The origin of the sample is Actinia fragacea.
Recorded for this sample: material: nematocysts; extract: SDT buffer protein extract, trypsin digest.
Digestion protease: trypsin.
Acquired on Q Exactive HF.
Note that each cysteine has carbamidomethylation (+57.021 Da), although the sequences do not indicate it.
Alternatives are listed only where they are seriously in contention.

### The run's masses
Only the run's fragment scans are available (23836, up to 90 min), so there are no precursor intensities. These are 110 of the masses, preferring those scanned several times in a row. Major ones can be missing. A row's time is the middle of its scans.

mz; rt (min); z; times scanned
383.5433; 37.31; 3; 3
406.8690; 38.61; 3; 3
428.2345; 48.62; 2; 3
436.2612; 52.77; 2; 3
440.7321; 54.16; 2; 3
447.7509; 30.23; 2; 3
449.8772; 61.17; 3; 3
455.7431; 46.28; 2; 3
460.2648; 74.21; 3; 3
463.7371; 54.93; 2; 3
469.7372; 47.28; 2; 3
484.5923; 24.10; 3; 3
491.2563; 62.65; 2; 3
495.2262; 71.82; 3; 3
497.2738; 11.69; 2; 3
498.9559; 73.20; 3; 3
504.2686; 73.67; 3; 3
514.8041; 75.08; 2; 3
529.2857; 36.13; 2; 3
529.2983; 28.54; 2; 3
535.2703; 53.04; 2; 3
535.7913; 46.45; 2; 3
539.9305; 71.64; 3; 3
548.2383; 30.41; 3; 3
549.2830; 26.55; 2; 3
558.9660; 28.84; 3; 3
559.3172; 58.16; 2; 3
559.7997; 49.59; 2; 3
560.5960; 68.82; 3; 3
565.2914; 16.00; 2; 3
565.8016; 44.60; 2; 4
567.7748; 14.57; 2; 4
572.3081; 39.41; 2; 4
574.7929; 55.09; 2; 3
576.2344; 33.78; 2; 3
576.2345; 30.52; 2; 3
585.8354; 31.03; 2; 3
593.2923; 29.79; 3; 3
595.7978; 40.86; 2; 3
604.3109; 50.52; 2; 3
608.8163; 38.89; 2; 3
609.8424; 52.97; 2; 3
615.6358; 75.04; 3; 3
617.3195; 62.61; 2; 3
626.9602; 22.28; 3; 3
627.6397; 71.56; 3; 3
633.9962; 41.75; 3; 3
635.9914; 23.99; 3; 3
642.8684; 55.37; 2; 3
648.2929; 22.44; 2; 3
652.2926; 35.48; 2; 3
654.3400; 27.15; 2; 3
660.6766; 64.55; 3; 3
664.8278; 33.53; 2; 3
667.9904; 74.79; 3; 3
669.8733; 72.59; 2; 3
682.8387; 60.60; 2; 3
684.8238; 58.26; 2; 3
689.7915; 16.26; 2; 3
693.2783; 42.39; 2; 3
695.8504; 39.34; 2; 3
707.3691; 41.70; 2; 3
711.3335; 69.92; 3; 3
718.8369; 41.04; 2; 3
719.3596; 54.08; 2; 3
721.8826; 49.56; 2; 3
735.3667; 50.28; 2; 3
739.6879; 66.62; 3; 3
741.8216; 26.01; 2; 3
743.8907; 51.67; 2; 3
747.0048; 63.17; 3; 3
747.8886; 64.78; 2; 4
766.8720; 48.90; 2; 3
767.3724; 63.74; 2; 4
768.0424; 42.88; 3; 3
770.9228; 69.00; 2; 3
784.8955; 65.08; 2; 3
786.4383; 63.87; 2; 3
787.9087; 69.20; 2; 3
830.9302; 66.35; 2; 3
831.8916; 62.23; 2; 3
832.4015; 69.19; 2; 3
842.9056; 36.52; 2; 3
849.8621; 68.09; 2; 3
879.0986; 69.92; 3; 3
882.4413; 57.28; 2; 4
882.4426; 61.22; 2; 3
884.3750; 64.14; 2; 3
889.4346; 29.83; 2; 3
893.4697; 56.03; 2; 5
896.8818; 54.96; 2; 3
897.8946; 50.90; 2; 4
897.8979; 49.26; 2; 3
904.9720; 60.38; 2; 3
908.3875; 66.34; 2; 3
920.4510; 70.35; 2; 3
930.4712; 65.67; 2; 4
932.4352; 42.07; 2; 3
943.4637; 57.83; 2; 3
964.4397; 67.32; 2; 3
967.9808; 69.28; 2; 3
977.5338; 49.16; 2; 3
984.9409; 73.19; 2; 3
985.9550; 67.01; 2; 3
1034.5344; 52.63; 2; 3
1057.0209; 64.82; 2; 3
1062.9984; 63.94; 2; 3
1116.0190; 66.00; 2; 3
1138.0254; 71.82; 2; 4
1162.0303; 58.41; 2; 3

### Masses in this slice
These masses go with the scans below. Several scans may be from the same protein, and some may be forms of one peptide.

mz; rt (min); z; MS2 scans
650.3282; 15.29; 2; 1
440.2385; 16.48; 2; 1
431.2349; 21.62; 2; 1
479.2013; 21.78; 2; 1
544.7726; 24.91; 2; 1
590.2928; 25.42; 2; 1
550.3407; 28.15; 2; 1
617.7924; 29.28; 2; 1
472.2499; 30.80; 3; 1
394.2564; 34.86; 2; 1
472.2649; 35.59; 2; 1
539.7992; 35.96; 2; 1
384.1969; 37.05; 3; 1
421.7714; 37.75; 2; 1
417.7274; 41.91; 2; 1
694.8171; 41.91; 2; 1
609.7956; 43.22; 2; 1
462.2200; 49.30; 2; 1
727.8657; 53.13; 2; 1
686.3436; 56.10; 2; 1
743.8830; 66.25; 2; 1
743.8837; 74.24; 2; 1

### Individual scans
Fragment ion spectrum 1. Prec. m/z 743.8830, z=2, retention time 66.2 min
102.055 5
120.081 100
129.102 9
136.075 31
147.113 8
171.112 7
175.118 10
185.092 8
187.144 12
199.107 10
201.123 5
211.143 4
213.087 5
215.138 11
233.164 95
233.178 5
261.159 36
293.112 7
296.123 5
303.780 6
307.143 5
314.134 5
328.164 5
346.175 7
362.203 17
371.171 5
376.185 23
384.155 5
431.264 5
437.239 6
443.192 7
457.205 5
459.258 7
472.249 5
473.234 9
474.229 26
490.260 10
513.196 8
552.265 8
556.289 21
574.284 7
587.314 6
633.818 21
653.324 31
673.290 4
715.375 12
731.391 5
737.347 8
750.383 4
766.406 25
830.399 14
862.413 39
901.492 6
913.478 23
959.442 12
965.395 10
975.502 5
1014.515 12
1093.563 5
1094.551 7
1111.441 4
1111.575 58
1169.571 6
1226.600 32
Suggested sequence: FLDPTFLYQTNK
Reliability: confident, 99%
Alternatives: none found
Fragment annotation: 120.08 is F immonium | 129.10 is y1-H2O | 136.08 is Y immonium | 147.11 is y1 | 171.11 is int(PT-CO) | 185.09 is int(DP-CO) | 199.11 is int(PT) | 213.09 is int(DP) | 233.16 is a2 | 261.16 is b2 | 296.12 is int(DPT-H2O) | 314.13 is int(DPT) | 328.16 is int(PTF-H2O) | 346.18 is int(PTF) | 362.20 is y3 | 376.19 is b3 | 459.26 is int(PTFL) | 472.25 is y4-H2O | 473.23 is b4 | 490.26 is y4 | 556.29 is y9++ | 574.28 is b5 | 653.32 is y5 | 750.38 is int(PTFLYQ) | 766.41 is y6 | 913.48 is y7 | 1014.52 is y8 | 1093.56 is y9-H2O | 1094.55 is y9-NH3 | 1111.58 is y9 | 1226.60 is b10

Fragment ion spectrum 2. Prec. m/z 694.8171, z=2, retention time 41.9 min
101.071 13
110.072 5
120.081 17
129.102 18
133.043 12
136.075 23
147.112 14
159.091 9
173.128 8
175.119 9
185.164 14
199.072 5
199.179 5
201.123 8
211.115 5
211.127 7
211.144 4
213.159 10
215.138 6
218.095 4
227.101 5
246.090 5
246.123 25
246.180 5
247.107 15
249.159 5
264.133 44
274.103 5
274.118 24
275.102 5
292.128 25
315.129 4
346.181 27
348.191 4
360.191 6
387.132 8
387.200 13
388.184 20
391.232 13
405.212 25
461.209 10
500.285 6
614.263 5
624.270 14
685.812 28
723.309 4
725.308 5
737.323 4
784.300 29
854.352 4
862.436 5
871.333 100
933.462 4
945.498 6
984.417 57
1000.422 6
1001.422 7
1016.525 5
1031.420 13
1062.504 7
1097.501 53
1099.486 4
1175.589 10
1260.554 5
Suggested sequence: QYLLSCYDNGR
Reliability: confident, 99%
Alternatives: none found
Fragment annotation: 101.07 is a1 | 133.04 is C(cam) immonium | 136.08 is Y immonium | 173.13 is int(LS-CO) | 175.12 is y1 | 201.12 is int(LS) | 264.13 is a2 | 274.12 is b2-H2O | 275.10 is b2-NH3 | 292.13 is b2 | 346.18 is y3 | 387.20 is b3-H2O | 388.18 is b3-NH3 | 405.21 is b3 | 461.21 is y4 | 500.29 is b4-H2O | 624.27 is y5 | 685.81 is prec-H2O++ | 784.30 is y6 | 871.33 is y7 | 984.42 is y8 | 1097.50 is y9 | 1260.55 is y10

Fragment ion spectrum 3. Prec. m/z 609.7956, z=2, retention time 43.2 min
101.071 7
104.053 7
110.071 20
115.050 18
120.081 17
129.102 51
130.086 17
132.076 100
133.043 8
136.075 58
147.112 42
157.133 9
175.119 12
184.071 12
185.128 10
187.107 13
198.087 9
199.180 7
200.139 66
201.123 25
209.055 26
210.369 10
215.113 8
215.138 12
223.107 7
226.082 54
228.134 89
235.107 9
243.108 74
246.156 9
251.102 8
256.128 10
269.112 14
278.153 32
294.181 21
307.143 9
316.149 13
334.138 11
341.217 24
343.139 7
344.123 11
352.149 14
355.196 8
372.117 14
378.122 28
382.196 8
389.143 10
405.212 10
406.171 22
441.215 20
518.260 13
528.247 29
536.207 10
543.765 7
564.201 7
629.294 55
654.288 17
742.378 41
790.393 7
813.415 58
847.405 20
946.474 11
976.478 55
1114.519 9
Suggested sequence: NQYAITSYMK
Reliability: confident, 99%
Alternatives: none found
Fragment annotation: 101.07 is Q immonium | 104.05 is M immonium | 129.10 is y1-H2O | 130.09 is y1-NH3 | 136.08 is Y immonium | 147.11 is y1 | 157.13 is int(AI-CO) | 185.13 is int(AI) | 215.11 is a2 | 215.14 is int(IT) | 223.11 is int(SY-CO) | 226.08 is b2-NH3 | 235.11 is int(YA) | 243.11 is b2 | 251.10 is int(SY) | 278.15 is y2 | 334.14 is int(TSY-H2O) | 352.15 is int(TSY) | 389.14 is b3-NH3 | 406.17 is b3 | 441.22 is y3 | 528.25 is y4 | 543.77 is y9-H2O++ | 629.29 is y5 | 742.38 is y6 | 813.42 is y7 | 976.48 is y8

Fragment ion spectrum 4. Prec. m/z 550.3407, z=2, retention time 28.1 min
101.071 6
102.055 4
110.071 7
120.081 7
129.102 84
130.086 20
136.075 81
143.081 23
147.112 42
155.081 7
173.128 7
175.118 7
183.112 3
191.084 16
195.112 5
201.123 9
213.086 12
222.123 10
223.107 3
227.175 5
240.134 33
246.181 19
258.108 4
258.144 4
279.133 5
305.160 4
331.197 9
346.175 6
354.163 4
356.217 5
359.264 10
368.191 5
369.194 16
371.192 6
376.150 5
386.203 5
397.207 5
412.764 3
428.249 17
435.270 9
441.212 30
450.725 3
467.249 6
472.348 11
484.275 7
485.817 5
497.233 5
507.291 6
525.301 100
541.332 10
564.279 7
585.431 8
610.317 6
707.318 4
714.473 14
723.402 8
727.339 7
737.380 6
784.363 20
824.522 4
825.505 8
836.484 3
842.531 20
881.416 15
Suggested sequence: EKQEILLVK
Reliability: confident, 99%
Alternatives: none found
Fragment annotation: 101.07 is Q immonium | 102.06 is a1 | 129.10 is y1-H2O | 130.09 is y1-NH3 | 147.11 is y1 | 240.13 is b2-H2O | 246.18 is y2 | 258.14 is b2 | 356.22 is int(EIL) | 359.26 is y3 | 368.19 is b3-H2O | 371.19 is int(QEI) | 386.20 is b3 | 412.76 is y7-H2O++ | 472.35 is y4 | 484.28 is int(QEIL) | 485.82 is y8++ | 497.23 is b4-H2O | 541.33 is prec-H2O++ | 585.43 is y5 | 610.32 is b5-H2O | 714.47 is y6 | 723.40 is b6-H2O | 824.52 is y7-H2O | 825.51 is y7-NH3 | 836.48 is b7-H2O | 842.53 is y7

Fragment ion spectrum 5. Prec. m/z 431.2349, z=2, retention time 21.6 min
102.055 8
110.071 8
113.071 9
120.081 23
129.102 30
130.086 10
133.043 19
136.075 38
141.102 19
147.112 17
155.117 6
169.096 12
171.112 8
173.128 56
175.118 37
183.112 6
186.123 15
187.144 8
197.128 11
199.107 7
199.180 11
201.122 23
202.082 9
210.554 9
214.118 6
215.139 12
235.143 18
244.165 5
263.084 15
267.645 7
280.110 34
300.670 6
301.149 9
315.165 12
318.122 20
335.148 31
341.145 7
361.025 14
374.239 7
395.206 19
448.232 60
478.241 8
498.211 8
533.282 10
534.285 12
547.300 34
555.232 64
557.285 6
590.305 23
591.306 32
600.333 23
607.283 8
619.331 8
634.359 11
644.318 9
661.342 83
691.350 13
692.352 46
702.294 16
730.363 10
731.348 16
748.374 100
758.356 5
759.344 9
Suggested sequence: LSNVICR
Reliability: confident, 99%
Alternatives: none found
Fragment annotation: 133.04 is C(cam) immonium | 173.13 is a2 | 175.12 is y1 | 183.11 is b2-H2O | 186.12 is int(NV-CO) | 201.12 is b2 | 202.08 is int(SN) | 214.12 is int(NV) | 301.15 is int(SNV) | 315.17 is b3 | 318.12 is y2-NH3 | 335.15 is y2 | 448.23 is y3 | 547.30 is y4 | 644.32 is y5-NH3 | 661.34 is y5 | 730.36 is y6-H2O | 731.35 is y6-NH3 | 748.37 is y6

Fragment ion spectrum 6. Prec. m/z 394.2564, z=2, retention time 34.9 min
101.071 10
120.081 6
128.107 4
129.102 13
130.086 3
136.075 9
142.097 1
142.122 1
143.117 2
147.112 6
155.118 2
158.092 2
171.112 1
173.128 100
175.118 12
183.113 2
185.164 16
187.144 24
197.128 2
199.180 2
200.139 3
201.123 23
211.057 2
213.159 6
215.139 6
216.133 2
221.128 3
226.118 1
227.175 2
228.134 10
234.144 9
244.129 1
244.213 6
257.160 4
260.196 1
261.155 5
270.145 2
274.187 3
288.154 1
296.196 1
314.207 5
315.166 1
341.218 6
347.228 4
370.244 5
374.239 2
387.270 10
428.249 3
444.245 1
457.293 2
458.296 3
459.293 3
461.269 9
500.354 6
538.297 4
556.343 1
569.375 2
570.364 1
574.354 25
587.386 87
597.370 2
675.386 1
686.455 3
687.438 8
Suggested sequence: TVSILVR
Reliability: confident, 99%
Alternatives: none found
Fragment annotation: 158.09 is y1-NH3 | 173.13 is a2 | 175.12 is y1 | 183.11 is b2-H2O | 185.16 is int(LV-CO) | 199.18 is int(IL-CO) | 201.12 is b2 | 213.16 is int(LV) | 227.18 is int(IL) | 257.16 is y2-NH3 | 270.15 is b3-H2O | 274.19 is y2 | 288.15 is b3 | 296.20 is int(SIL-H2O) | 314.21 is int(SIL) | 370.24 is y3-NH3 | 387.27 is y3 | 500.35 is y4 | 569.38 is y5-H2O | 570.36 is y5-NH3 | 587.39 is y5 | 686.46 is y6

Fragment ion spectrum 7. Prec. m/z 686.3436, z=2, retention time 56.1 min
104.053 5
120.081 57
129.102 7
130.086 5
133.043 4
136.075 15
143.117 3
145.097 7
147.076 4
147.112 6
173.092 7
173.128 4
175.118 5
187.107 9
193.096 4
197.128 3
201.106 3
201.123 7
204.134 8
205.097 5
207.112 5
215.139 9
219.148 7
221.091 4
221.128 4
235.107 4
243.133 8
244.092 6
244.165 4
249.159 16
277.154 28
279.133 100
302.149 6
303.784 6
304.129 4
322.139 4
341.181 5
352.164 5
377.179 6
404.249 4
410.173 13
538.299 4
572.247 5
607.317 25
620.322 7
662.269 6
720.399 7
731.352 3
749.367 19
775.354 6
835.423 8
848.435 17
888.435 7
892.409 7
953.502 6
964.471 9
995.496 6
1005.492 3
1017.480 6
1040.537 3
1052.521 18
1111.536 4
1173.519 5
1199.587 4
Suggested sequence: ATFGFVETDSIGK
Reliability: confident, 99%
Alternatives: none found
Fragment annotation: 120.08 is F immonium | 129.10 is y1-H2O | 130.09 is y1-NH3 | 145.10 is a2 | 147.11 is y1 | 173.09 is b2 | 187.11 is y2-NH3 | 204.13 is y2 | 302.15 is b3-H2O | 352.16 is int(FGF) | 377.18 is b4 | 404.25 is y4 | 620.32 is y6 | 731.35 is y7-H2O | 749.37 is y7 | 848.44 is y8 | 995.50 is y9 | 1052.52 is y10 | 1199.59 is y11

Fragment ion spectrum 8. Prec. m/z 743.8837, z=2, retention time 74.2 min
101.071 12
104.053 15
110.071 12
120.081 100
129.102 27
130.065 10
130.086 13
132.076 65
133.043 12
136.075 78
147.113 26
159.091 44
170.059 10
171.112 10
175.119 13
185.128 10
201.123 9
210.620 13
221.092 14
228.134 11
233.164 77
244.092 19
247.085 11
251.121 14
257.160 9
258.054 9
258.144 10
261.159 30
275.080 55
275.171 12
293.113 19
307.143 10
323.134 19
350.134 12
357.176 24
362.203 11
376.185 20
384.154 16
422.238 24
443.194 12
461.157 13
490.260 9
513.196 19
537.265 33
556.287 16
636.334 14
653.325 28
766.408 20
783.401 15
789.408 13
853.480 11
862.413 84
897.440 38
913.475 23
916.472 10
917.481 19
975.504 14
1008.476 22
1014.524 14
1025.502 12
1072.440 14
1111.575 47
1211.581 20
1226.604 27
The same precursor as scan 1, but 8 min later. The peaks in common include scan 1's y3, y4, y5, y6, y7, y8, y9 and y9++.
Suggested sequence: FLDPTFLYQTNK
Reliability: confident, 99%
Alternatives: none found
Fragment annotation: 101.07 is Q immonium | 120.08 is F immonium | 129.10 is y1-H2O | 130.09 is y1-NH3 | 136.08 is Y immonium | 147.11 is y1 | 233.16 is a2 | 261.16 is b2 | 362.20 is y3 | 376.19 is b3 | 490.26 is y4 | 556.29 is y9++ | 653.33 is y5 | 766.41 is y6 | 913.48 is y7 | 1014.52 is y8 | 1111.58 is y9 | 1226.60 is b10

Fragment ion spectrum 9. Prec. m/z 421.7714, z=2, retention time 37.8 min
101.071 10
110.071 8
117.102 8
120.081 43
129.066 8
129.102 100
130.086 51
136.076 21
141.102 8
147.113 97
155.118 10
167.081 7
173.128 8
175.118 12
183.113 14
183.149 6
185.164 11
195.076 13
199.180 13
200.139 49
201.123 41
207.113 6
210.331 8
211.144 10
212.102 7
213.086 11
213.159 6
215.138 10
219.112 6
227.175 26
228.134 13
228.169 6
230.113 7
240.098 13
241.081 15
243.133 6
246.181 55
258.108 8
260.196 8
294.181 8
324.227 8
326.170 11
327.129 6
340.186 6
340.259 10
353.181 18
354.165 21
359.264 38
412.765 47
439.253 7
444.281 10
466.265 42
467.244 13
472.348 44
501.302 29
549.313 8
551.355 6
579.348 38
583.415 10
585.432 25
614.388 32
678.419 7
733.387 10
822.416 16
Compared with scan 4, this peptide measures about 257.14 Da lighter. Shared peaks include that scan's y1, y2, y3, y4 and y5.
Suggested sequence: QEILLVK
Reliability: confident, 99%
Alternatives: none found
Fragment annotation: 101.07 is a1 | 129.10 is y1-H2O | 130.09 is y1-NH3 | 147.11 is y1 | 185.16 is int(LV-CO) | 199.18 is int(IL-CO) | 213.16 is int(LV) | 215.14 is int(EI-CO) | 227.18 is int(IL) | 228.17 is y2-H2O | 230.11 is a2 | 240.10 is b2-H2O | 241.08 is b2-NH3 | 243.13 is int(EI) | 246.18 is y2 | 258.11 is b2 | 340.26 is int(ILL) | 353.18 is b3-H2O | 354.17 is b3-NH3 | 359.26 is y3 | 412.77 is prec-H2O++ | 466.27 is b4-H2O | 467.24 is b4-NH3 | 472.35 is y4 | 579.35 is b5-H2O | 585.43 is y5 | 678.42 is b6-H2O

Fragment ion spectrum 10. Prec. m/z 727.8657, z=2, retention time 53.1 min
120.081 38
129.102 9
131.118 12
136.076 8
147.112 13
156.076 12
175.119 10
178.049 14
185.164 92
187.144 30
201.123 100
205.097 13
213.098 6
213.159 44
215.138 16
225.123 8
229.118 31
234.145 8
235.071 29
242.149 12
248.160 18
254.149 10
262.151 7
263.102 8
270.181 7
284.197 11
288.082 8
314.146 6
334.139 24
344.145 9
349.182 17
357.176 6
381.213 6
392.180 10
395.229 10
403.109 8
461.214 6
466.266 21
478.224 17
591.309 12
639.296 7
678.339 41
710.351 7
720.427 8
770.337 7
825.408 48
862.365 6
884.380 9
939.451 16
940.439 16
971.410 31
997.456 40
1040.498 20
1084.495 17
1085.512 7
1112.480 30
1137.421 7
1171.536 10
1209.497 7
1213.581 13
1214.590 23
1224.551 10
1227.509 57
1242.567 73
Suggested sequence: VIGTLSNMEEFSK
Reliability: confident, 99%
Alternatives: none found
Fragment annotation: 120.08 is F immonium | 129.10 is y1-H2O | 147.11 is y1 | 185.16 is a2 | 213.16 is b2 | 234.15 is y2 | 270.18 is b3 | 381.21 is y3 | 639.30 is y5 | 770.34 is y6 | 884.38 is y7 | 971.41 is y8 | 1084.50 is y9 | 1224.55 is y11-H2O | 1242.57 is y11
Likely interfering peptide: DLDDGDFSLESSR (2+, m/z 728.31): 175.12 is y1 | 229.12 is b2 | 262.15 is y2 | 344.15 is b3 | 349.18 is y3 | 478.22 is y4 | 591.31 is y5 | 678.34 is y6 | 825.41 is y7 | 940.44 is y8 | 997.46 is y9 | 1112.48 is y10 | 1227.51 is y11

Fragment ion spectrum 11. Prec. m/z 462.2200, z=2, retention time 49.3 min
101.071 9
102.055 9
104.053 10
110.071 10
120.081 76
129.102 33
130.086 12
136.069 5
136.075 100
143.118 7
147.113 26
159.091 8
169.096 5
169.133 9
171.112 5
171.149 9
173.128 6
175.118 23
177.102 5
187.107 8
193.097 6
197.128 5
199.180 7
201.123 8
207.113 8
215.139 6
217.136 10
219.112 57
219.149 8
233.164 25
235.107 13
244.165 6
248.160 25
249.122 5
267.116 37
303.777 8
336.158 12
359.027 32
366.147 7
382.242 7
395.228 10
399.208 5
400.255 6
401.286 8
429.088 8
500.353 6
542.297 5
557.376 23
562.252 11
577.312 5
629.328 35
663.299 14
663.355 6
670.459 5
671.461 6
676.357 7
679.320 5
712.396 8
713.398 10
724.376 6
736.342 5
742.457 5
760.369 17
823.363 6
Suggested sequence: YMSFFTK
Reliability: confident, 99%
Alternatives: none found
Fragment annotation: 104.05 is M immonium | 120.08 is F immonium | 129.10 is y1-H2O | 130.09 is y1-NH3 | 136.08 is Y immonium | 147.11 is y1 | 248.16 is y2 | 267.12 is a2 | 366.15 is int(MSF) | 395.23 is y3 | 542.30 is y4 | 629.33 is y5 | 760.37 is y6

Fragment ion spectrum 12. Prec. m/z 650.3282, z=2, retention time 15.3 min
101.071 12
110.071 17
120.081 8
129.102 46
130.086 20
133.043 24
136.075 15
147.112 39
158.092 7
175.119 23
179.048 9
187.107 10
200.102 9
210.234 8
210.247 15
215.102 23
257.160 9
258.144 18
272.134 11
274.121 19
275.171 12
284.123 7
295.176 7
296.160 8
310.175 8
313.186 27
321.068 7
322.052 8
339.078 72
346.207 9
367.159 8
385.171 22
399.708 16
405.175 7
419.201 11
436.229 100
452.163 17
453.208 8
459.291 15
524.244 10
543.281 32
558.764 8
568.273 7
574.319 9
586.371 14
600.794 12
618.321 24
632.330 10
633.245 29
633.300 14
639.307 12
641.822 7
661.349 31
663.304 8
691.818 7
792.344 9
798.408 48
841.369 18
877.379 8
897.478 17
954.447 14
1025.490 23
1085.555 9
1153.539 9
Suggested sequence: none found

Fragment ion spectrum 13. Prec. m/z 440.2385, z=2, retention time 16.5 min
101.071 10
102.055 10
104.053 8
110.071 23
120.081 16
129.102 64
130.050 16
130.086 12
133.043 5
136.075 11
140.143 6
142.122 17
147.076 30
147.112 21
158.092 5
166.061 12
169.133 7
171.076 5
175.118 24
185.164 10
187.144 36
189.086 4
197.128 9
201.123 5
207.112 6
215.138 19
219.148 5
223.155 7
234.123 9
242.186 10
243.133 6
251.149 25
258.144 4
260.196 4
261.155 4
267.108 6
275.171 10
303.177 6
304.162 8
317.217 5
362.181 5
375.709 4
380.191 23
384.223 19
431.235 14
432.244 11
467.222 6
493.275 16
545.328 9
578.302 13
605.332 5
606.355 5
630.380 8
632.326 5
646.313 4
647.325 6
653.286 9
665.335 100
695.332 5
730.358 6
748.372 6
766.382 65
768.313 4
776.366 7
Suggested sequence: ITSFQQR
Reliability: confident, 98%
Alternatives: none found
Fragment annotation: 101.07 is Q immonium | 120.08 is F immonium | 158.09 is y1-NH3 | 175.12 is y1 | 187.14 is a2 | 197.13 is b2-H2O | 215.14 is b2 | 303.18 is y2 | 431.24 is y3 | 578.30 is y4 | 647.33 is y5-H2O | 665.34 is y5 | 748.37 is y6-H2O | 766.38 is y6

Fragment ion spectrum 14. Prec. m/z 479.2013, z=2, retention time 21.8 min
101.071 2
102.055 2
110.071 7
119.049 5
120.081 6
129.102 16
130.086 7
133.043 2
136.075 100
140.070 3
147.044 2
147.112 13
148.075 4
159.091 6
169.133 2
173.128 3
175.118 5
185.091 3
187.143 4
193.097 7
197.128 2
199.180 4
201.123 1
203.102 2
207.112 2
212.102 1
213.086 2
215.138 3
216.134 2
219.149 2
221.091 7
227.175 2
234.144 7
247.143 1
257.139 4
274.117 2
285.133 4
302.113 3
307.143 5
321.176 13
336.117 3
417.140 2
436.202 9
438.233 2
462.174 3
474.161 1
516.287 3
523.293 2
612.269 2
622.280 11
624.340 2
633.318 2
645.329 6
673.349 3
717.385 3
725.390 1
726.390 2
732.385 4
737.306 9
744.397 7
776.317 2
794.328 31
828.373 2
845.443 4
Suggested sequence: YGDWDSSK
Reliability: confident, 99%
Alternatives: none found
Fragment annotation: 129.10 is y1-H2O | 130.09 is y1-NH3 | 136.08 is Y immonium | 147.11 is y1 | 159.09 is W immonium | 193.10 is a2 | 216.13 is y2-H2O | 221.09 is b2 | 234.14 is y2 | 274.12 is int(DW-CO) | 302.11 is int(DW) | 321.18 is y3 | 336.12 is b3 | 417.14 is int(DWD) | 436.20 is y4 | 474.16 is int(GDWD) | 622.28 is y5 | 737.31 is y6 | 776.32 is y7-H2O | 794.33 is y7

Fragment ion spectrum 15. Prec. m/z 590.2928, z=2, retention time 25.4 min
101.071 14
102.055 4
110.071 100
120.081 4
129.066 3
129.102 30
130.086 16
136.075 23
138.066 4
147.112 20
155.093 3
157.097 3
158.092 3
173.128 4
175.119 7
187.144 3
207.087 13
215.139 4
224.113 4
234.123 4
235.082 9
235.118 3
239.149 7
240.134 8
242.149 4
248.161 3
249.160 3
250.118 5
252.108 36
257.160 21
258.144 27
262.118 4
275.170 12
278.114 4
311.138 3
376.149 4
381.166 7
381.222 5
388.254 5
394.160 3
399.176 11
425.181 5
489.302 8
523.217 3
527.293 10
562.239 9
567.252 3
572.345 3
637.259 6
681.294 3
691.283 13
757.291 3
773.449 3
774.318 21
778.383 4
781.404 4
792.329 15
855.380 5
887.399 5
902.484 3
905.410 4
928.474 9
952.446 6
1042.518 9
Suggested sequence: HNFYETIQK
Reliability: confident, 99%
Alternatives: none found
Fragment annotation: 101.07 is Q immonium | 102.06 is E immonium | 110.07 is H immonium | 120.08 is F immonium | 129.10 is y1-H2O | 130.09 is y1-NH3 | 136.08 is Y immonium | 147.11 is y1 | 187.14 is int(TI-CO) | 215.14 is int(TI) | 224.11 is a2 | 234.12 is int(NF-CO) | 235.08 is b2-NH3 | 242.15 is int(IQ) | 252.11 is b2 | 257.16 is y2-H2O | 258.14 is y2-NH3 | 262.12 is int(NF) | 275.17 is y2 | 311.14 is int(FY) | 376.15 is int(YET-H2O) | 381.17 is b3-H2O | 388.25 is y3 | 394.16 is int(YET) | 399.18 is b3 | 425.18 is int(NFY) | 489.30 is y4 | 562.24 is b4 | 691.28 is b5 | 774.32 is b6-H2O | 781.40 is y6 | 792.33 is b6 | 887.40 is b7-H2O | 905.41 is b7 | 928.47 is y7 | 1042.52 is y8

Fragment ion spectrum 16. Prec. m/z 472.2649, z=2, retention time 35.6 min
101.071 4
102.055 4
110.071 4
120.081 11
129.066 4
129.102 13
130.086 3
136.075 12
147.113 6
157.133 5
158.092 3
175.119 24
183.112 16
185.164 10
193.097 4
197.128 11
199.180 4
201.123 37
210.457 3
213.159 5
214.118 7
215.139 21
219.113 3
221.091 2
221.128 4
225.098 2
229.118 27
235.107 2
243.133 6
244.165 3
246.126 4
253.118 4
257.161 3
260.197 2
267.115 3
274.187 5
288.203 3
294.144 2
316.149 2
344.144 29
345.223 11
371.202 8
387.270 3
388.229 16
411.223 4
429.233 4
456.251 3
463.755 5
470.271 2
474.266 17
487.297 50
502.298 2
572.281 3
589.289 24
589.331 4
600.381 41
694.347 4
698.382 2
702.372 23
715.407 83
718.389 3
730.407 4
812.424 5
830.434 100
Suggested sequence: IDDIVNVR
Reliability: confident, 99%
Alternatives: none found
Fragment annotation: 158.09 is y1-NH3 | 175.12 is y1 | 185.16 is int(IV-CO) | 201.12 is a2 | 213.16 is int(IV) | 214.12 is int(VN) | 229.12 is b2 | 257.16 is y2-NH3 | 274.19 is y2 | 316.15 is a3 | 344.14 is b3 | 371.20 is y3-NH3 | 388.23 is y3 | 470.27 is y4-NH3 | 487.30 is y4 | 600.38 is y5 | 698.38 is y6-NH3 | 715.41 is y6 | 812.42 is y7-H2O | 830.43 is y7

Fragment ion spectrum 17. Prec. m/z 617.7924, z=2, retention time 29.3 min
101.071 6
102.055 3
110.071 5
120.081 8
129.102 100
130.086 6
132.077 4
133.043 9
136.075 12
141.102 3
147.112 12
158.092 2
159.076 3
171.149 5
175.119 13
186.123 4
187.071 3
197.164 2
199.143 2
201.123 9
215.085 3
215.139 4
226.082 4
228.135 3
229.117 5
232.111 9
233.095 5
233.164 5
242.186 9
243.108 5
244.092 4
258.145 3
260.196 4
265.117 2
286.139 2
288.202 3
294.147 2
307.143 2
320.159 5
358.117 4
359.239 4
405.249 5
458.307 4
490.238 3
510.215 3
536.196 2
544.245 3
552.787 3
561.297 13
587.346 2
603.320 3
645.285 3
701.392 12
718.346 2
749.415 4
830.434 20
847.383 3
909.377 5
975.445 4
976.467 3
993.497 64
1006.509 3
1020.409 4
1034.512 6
Relative to scan 3, this peptide measures about 15.99 Da heavier. Shared peaks include that scan's b2 and y1. Moved by the same mass: scan 3's y2 to 294.15, y4 to 544.25, y5 to 645.29.
Suggested sequence: NQYAITSYM[Oxidation]K
Reliability: probable, 90%
Alternatives: none found
Fragment annotation: 101.07 is Q immonium | 129.10 is y1-H2O | 130.09 is y1-NH3 | 136.08 is Y immonium | 147.11 is y1 | 226.08 is b2-NH3 | 243.11 is b2 | 294.15 is y2 | 544.25 is y4 | 645.29 is y5 | 975.45 is y8-NH3

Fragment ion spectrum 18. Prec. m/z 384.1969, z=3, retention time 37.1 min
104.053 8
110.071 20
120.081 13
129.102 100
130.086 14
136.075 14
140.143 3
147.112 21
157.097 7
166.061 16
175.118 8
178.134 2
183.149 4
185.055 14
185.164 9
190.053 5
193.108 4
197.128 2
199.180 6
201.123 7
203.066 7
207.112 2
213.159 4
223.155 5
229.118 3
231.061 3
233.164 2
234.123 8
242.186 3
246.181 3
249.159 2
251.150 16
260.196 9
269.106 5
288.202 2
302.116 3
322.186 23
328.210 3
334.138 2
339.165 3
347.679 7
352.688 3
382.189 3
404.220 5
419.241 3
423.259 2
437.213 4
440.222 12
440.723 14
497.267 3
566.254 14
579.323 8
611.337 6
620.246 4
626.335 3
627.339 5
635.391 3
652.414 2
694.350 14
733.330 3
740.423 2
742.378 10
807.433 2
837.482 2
Suggested sequence: DDIIKEDFR
Reliability: confident, 99%
Alternatives: none found
Fragment annotation: 120.08 is F immonium | 175.12 is y1 | 203.07 is a2 | 231.06 is b2 | 322.19 is y2 | 339.17 is y5-NH3++ | 347.68 is y5++ | 404.22 is y6++ | 437.21 is y3 | 566.25 is y4 | 694.35 is y5 | 807.43 is y6

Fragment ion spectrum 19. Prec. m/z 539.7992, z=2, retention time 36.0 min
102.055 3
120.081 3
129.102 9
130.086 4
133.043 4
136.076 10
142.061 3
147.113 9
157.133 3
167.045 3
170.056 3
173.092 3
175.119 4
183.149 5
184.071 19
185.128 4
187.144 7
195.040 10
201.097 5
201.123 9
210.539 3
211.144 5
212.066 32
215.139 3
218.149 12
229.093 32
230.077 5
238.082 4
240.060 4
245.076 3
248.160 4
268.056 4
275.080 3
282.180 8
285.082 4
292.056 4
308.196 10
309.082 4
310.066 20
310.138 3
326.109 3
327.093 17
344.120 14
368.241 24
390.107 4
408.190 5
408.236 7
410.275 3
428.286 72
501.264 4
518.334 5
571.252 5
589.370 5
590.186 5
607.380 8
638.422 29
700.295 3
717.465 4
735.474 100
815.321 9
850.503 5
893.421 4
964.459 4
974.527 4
Suggested sequence: NNDPPIPLAK
Reliability: confident, 99%
Alternatives: none found
Fragment annotation: 129.10 is y1-H2O | 130.09 is y1-NH3 | 147.11 is y1 | 157.13 is int(LA-CO) | 183.15 is int(PI-CO) | 185.13 is int(LA) | 201.10 is a2 | 201.12 is y2-NH3 | 211.14 is int(PI) | 212.07 is b2-NH3 | 218.15 is y2 | 229.09 is b2 | 230.08 is int(ND) | 282.18 is int(PLA) | 308.20 is int(PPI) | 310.14 is int(DPP) | 326.11 is b3-H2O | 327.09 is b3-NH3 | 344.12 is b3 | 368.24 is y7++ | 410.28 is y4-H2O | 428.29 is y4 | 518.33 is int(PPIPL) | 589.37 is int(PPIPLA) | 638.42 is y6 | 735.47 is y7 | 850.50 is y8

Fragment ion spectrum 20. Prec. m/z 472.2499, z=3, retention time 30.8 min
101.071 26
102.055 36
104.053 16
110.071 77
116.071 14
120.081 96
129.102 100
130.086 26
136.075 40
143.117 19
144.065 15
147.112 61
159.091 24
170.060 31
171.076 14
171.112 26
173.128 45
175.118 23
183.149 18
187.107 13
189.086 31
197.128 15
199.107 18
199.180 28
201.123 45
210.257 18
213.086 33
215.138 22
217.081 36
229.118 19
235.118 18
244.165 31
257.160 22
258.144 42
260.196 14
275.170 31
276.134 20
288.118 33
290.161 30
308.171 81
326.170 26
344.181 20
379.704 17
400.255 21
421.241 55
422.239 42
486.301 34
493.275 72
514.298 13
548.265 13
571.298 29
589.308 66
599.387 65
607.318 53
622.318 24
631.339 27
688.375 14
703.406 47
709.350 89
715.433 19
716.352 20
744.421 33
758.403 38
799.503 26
Suggested sequence: GIHPTTVSEAFQK
Reliability: confident, 99%
Alternatives: none found
Fragment annotation: 101.07 is Q immonium | 102.06 is E immonium | 110.07 is H immonium | 120.08 is F immonium | 129.10 is y1-H2O | 130.09 is y1-NH3 | 143.12 is a2 | 147.11 is y1 | 171.11 is b2 | 257.16 is y2-H2O | 258.14 is y2-NH3 | 275.17 is y2 | 288.12 is int(SEA) | 290.16 is b3-H2O | 308.17 is b3 | 422.24 is y3 | 493.28 is y4 | 589.31 is b6-H2O | 607.32 is b6 | 622.32 is y5 | 688.38 is b7-H2O | 709.35 is y6

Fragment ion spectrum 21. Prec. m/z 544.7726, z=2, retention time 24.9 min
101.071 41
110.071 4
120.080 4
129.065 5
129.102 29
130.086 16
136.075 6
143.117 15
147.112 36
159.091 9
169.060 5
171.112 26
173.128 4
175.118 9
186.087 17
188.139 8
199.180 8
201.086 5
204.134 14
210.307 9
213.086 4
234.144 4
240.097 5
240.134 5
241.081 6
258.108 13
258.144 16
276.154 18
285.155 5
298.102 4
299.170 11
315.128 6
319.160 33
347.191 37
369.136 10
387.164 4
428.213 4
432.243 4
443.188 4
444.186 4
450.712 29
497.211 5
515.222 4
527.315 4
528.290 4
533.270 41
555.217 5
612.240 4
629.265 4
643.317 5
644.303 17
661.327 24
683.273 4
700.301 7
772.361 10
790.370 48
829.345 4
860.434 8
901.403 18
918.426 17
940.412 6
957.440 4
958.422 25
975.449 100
Suggested sequence: LGQEQWAEK
Reliability: confident, 99%
Alternatives: none found
Fragment annotation: 101.07 is Q immonium | 129.10 is y1-H2O | 130.09 is y1-NH3 | 143.12 is a2 | 147.11 is y1 | 159.09 is W immonium | 171.11 is b2 | 186.09 is int(GQ) | 201.09 is int(AE) | 240.10 is int(QE-H2O) | 258.11 is int(QE) | 258.14 is y2-H2O | 276.15 is y2 | 299.17 is b3 | 315.13 is int(GQE) | 347.19 is y3 | 387.16 is int(WAE) | 428.21 is b4 | 443.19 is int(GQEQ) | 444.19 is int(EQW) | 450.71 is y7-H2O++ | 515.22 is int(EQWA) | 533.27 is y4 | 643.32 is y5-H2O | 644.30 is y5-NH3 | 661.33 is y5 | 772.36 is y6-H2O | 790.37 is y6 | 901.40 is y7-NH3 | 918.43 is y7 | 957.44 is y8-H2O | 958.42 is y8-NH3 | 975.45 is y8

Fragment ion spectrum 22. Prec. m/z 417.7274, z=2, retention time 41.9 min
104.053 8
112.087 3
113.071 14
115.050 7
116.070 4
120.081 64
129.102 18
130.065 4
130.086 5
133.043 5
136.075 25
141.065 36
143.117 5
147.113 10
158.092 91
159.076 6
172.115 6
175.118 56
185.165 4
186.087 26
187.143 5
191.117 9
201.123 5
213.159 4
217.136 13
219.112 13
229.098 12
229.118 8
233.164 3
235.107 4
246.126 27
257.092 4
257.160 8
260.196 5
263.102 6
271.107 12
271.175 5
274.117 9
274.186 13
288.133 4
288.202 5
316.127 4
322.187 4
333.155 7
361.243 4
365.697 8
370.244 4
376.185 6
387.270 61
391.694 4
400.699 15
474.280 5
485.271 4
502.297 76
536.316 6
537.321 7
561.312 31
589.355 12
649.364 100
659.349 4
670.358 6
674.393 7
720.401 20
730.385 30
Suggested sequence: NAFDLVR
Reliability: confident, 99%
Alternatives: none found
Fragment annotation: 112.09 is R-NH3 immonium | 120.08 is F immonium | 158.09 is a2 | 175.12 is y1 | 185.17 is int(LV-CO) | 186.09 is b2 | 191.12 is int(AF-CO) | 201.12 is int(DL-CO) | 213.16 is int(LV) | 219.11 is int(AF) | 229.12 is int(DL) | 235.11 is int(FD-CO) | 257.16 is y2-NH3 | 263.10 is int(FD) | 274.19 is y2 | 316.13 is b3-NH3 | 333.16 is b3 | 370.24 is y3-NH3 | 376.19 is int(FDL) | 387.27 is y3 | 485.27 is y4-NH3 | 502.30 is y4 | 649.36 is y5 | 720.40 is y6

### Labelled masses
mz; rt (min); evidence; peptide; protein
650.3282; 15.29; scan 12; not assigned; -
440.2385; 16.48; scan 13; ITSFQQR; Peroxidasin homolog (A0A6P8H817)
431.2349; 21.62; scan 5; LSNVICR; Peroxidasin homolog (A0A6P8H817)
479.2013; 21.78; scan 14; YGDWDSSK; Radixin-like (A0A6P8IQI0)
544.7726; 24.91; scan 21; LGQEQWAEK; Radixin-like (A0A6P8IQI0)
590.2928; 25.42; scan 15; HNFYETIQK; Protein disulfide-isomerase (A0A6P8IJX6)
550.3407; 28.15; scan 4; EKQEILLVK; Radixin-like (A0A6P8IQI0)
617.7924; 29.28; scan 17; NQYAITSYM[Oxidation]K; Protein disulfide-isomerase (A0A6P8IJX6)
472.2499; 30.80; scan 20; GIHPTTVSEAFQK; T-complex protein 1 subunit delta (A0A6P8HBP9)
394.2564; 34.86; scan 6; TVSILVR; T-complex protein 1 subunit delta (A0A6P8HBP9)
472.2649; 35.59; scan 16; IDDIVNVR; T-complex protein 1 subunit delta (A0A6P8HBP9)
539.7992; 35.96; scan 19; NNDPPIPLAK; Protein disulfide-isomerase (A0A6P8IJX6)
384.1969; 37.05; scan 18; DDIIKEDFR; Tyrosine-protein kinase receptor (A0A6P8HTK6)
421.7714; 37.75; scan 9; QEILLVK; Radixin-like (A0A6P8IQI0)
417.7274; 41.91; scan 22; NAFDLVR; Peroxidasin homolog (A0A6P8H817)
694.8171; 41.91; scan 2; QYLLSCYDNGR; Tyrosine-protein kinase receptor (A0A6P8HTK6)
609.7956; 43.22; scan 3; NQYAITSYMK; Protein disulfide-isomerase (A0A6P8IJX6)
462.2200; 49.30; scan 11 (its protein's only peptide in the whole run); YMSFFTK; DNA sliding clamp PCNA (A0A6P8HFP8) (rests on one peptide)
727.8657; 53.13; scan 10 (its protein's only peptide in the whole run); VIGTLSNMEEFSK; Endothelin-converting enzyme homolog (A0A6P8IY70) (rests on one peptide)
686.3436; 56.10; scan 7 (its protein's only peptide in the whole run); ATFGFVETDSIGK; Tryptophan--tRNA ligase, cytoplasmic (A0A6P8HN31) (rests on one peptide)
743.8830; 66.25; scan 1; FLDPTFLYQTNK; Peroxidasin homolog (A0A6P8H817)
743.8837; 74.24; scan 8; FLDPTFLYQTNK; Peroxidasin homolog (A0A6P8H817)

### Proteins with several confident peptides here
- Scans 1, 5, 8, 13 and 22: 4 peptides of Peroxidasin homolog (LOC116288916, A0A6P8H817, Actinia tenebrosa). These scans cover residues 467-473, 529-540, 608-614 and 695-701 of its 743 residues.
- Scans 2 and 18: 2 peptides of Tyrosine-protein kinase receptor (LOC116295015, A0A6P8HTK6, Actinia tenebrosa). These scans cover residues 811-819 and 860-870 of its 1040 residues.
- Scans 3, 15, 17 and 19: 3 peptides of Protein disulfide-isomerase (LOC116301764, A0A6P8IJX6, Actinia tenebrosa). These scans cover residues 183-191, 223-232 and 269-278 of its 641 residues.
- Scans 4, 9, 14 and 21: 4 peptides of Radixin-like (LOC116303168, A0A6P8IQI0, Actinia tenebrosa). These scans cover residues 134-141, 159-167 and 367-375 of its 559 residues.
- Scans 6, 16 and 20: 3 peptides of T-complex protein 1 subunit delta (LOC116287567, A0A6P8HBP9, Actinia tenebrosa). These scans cover residues 124-136, 383-389 and 530-537 of its 537 residues.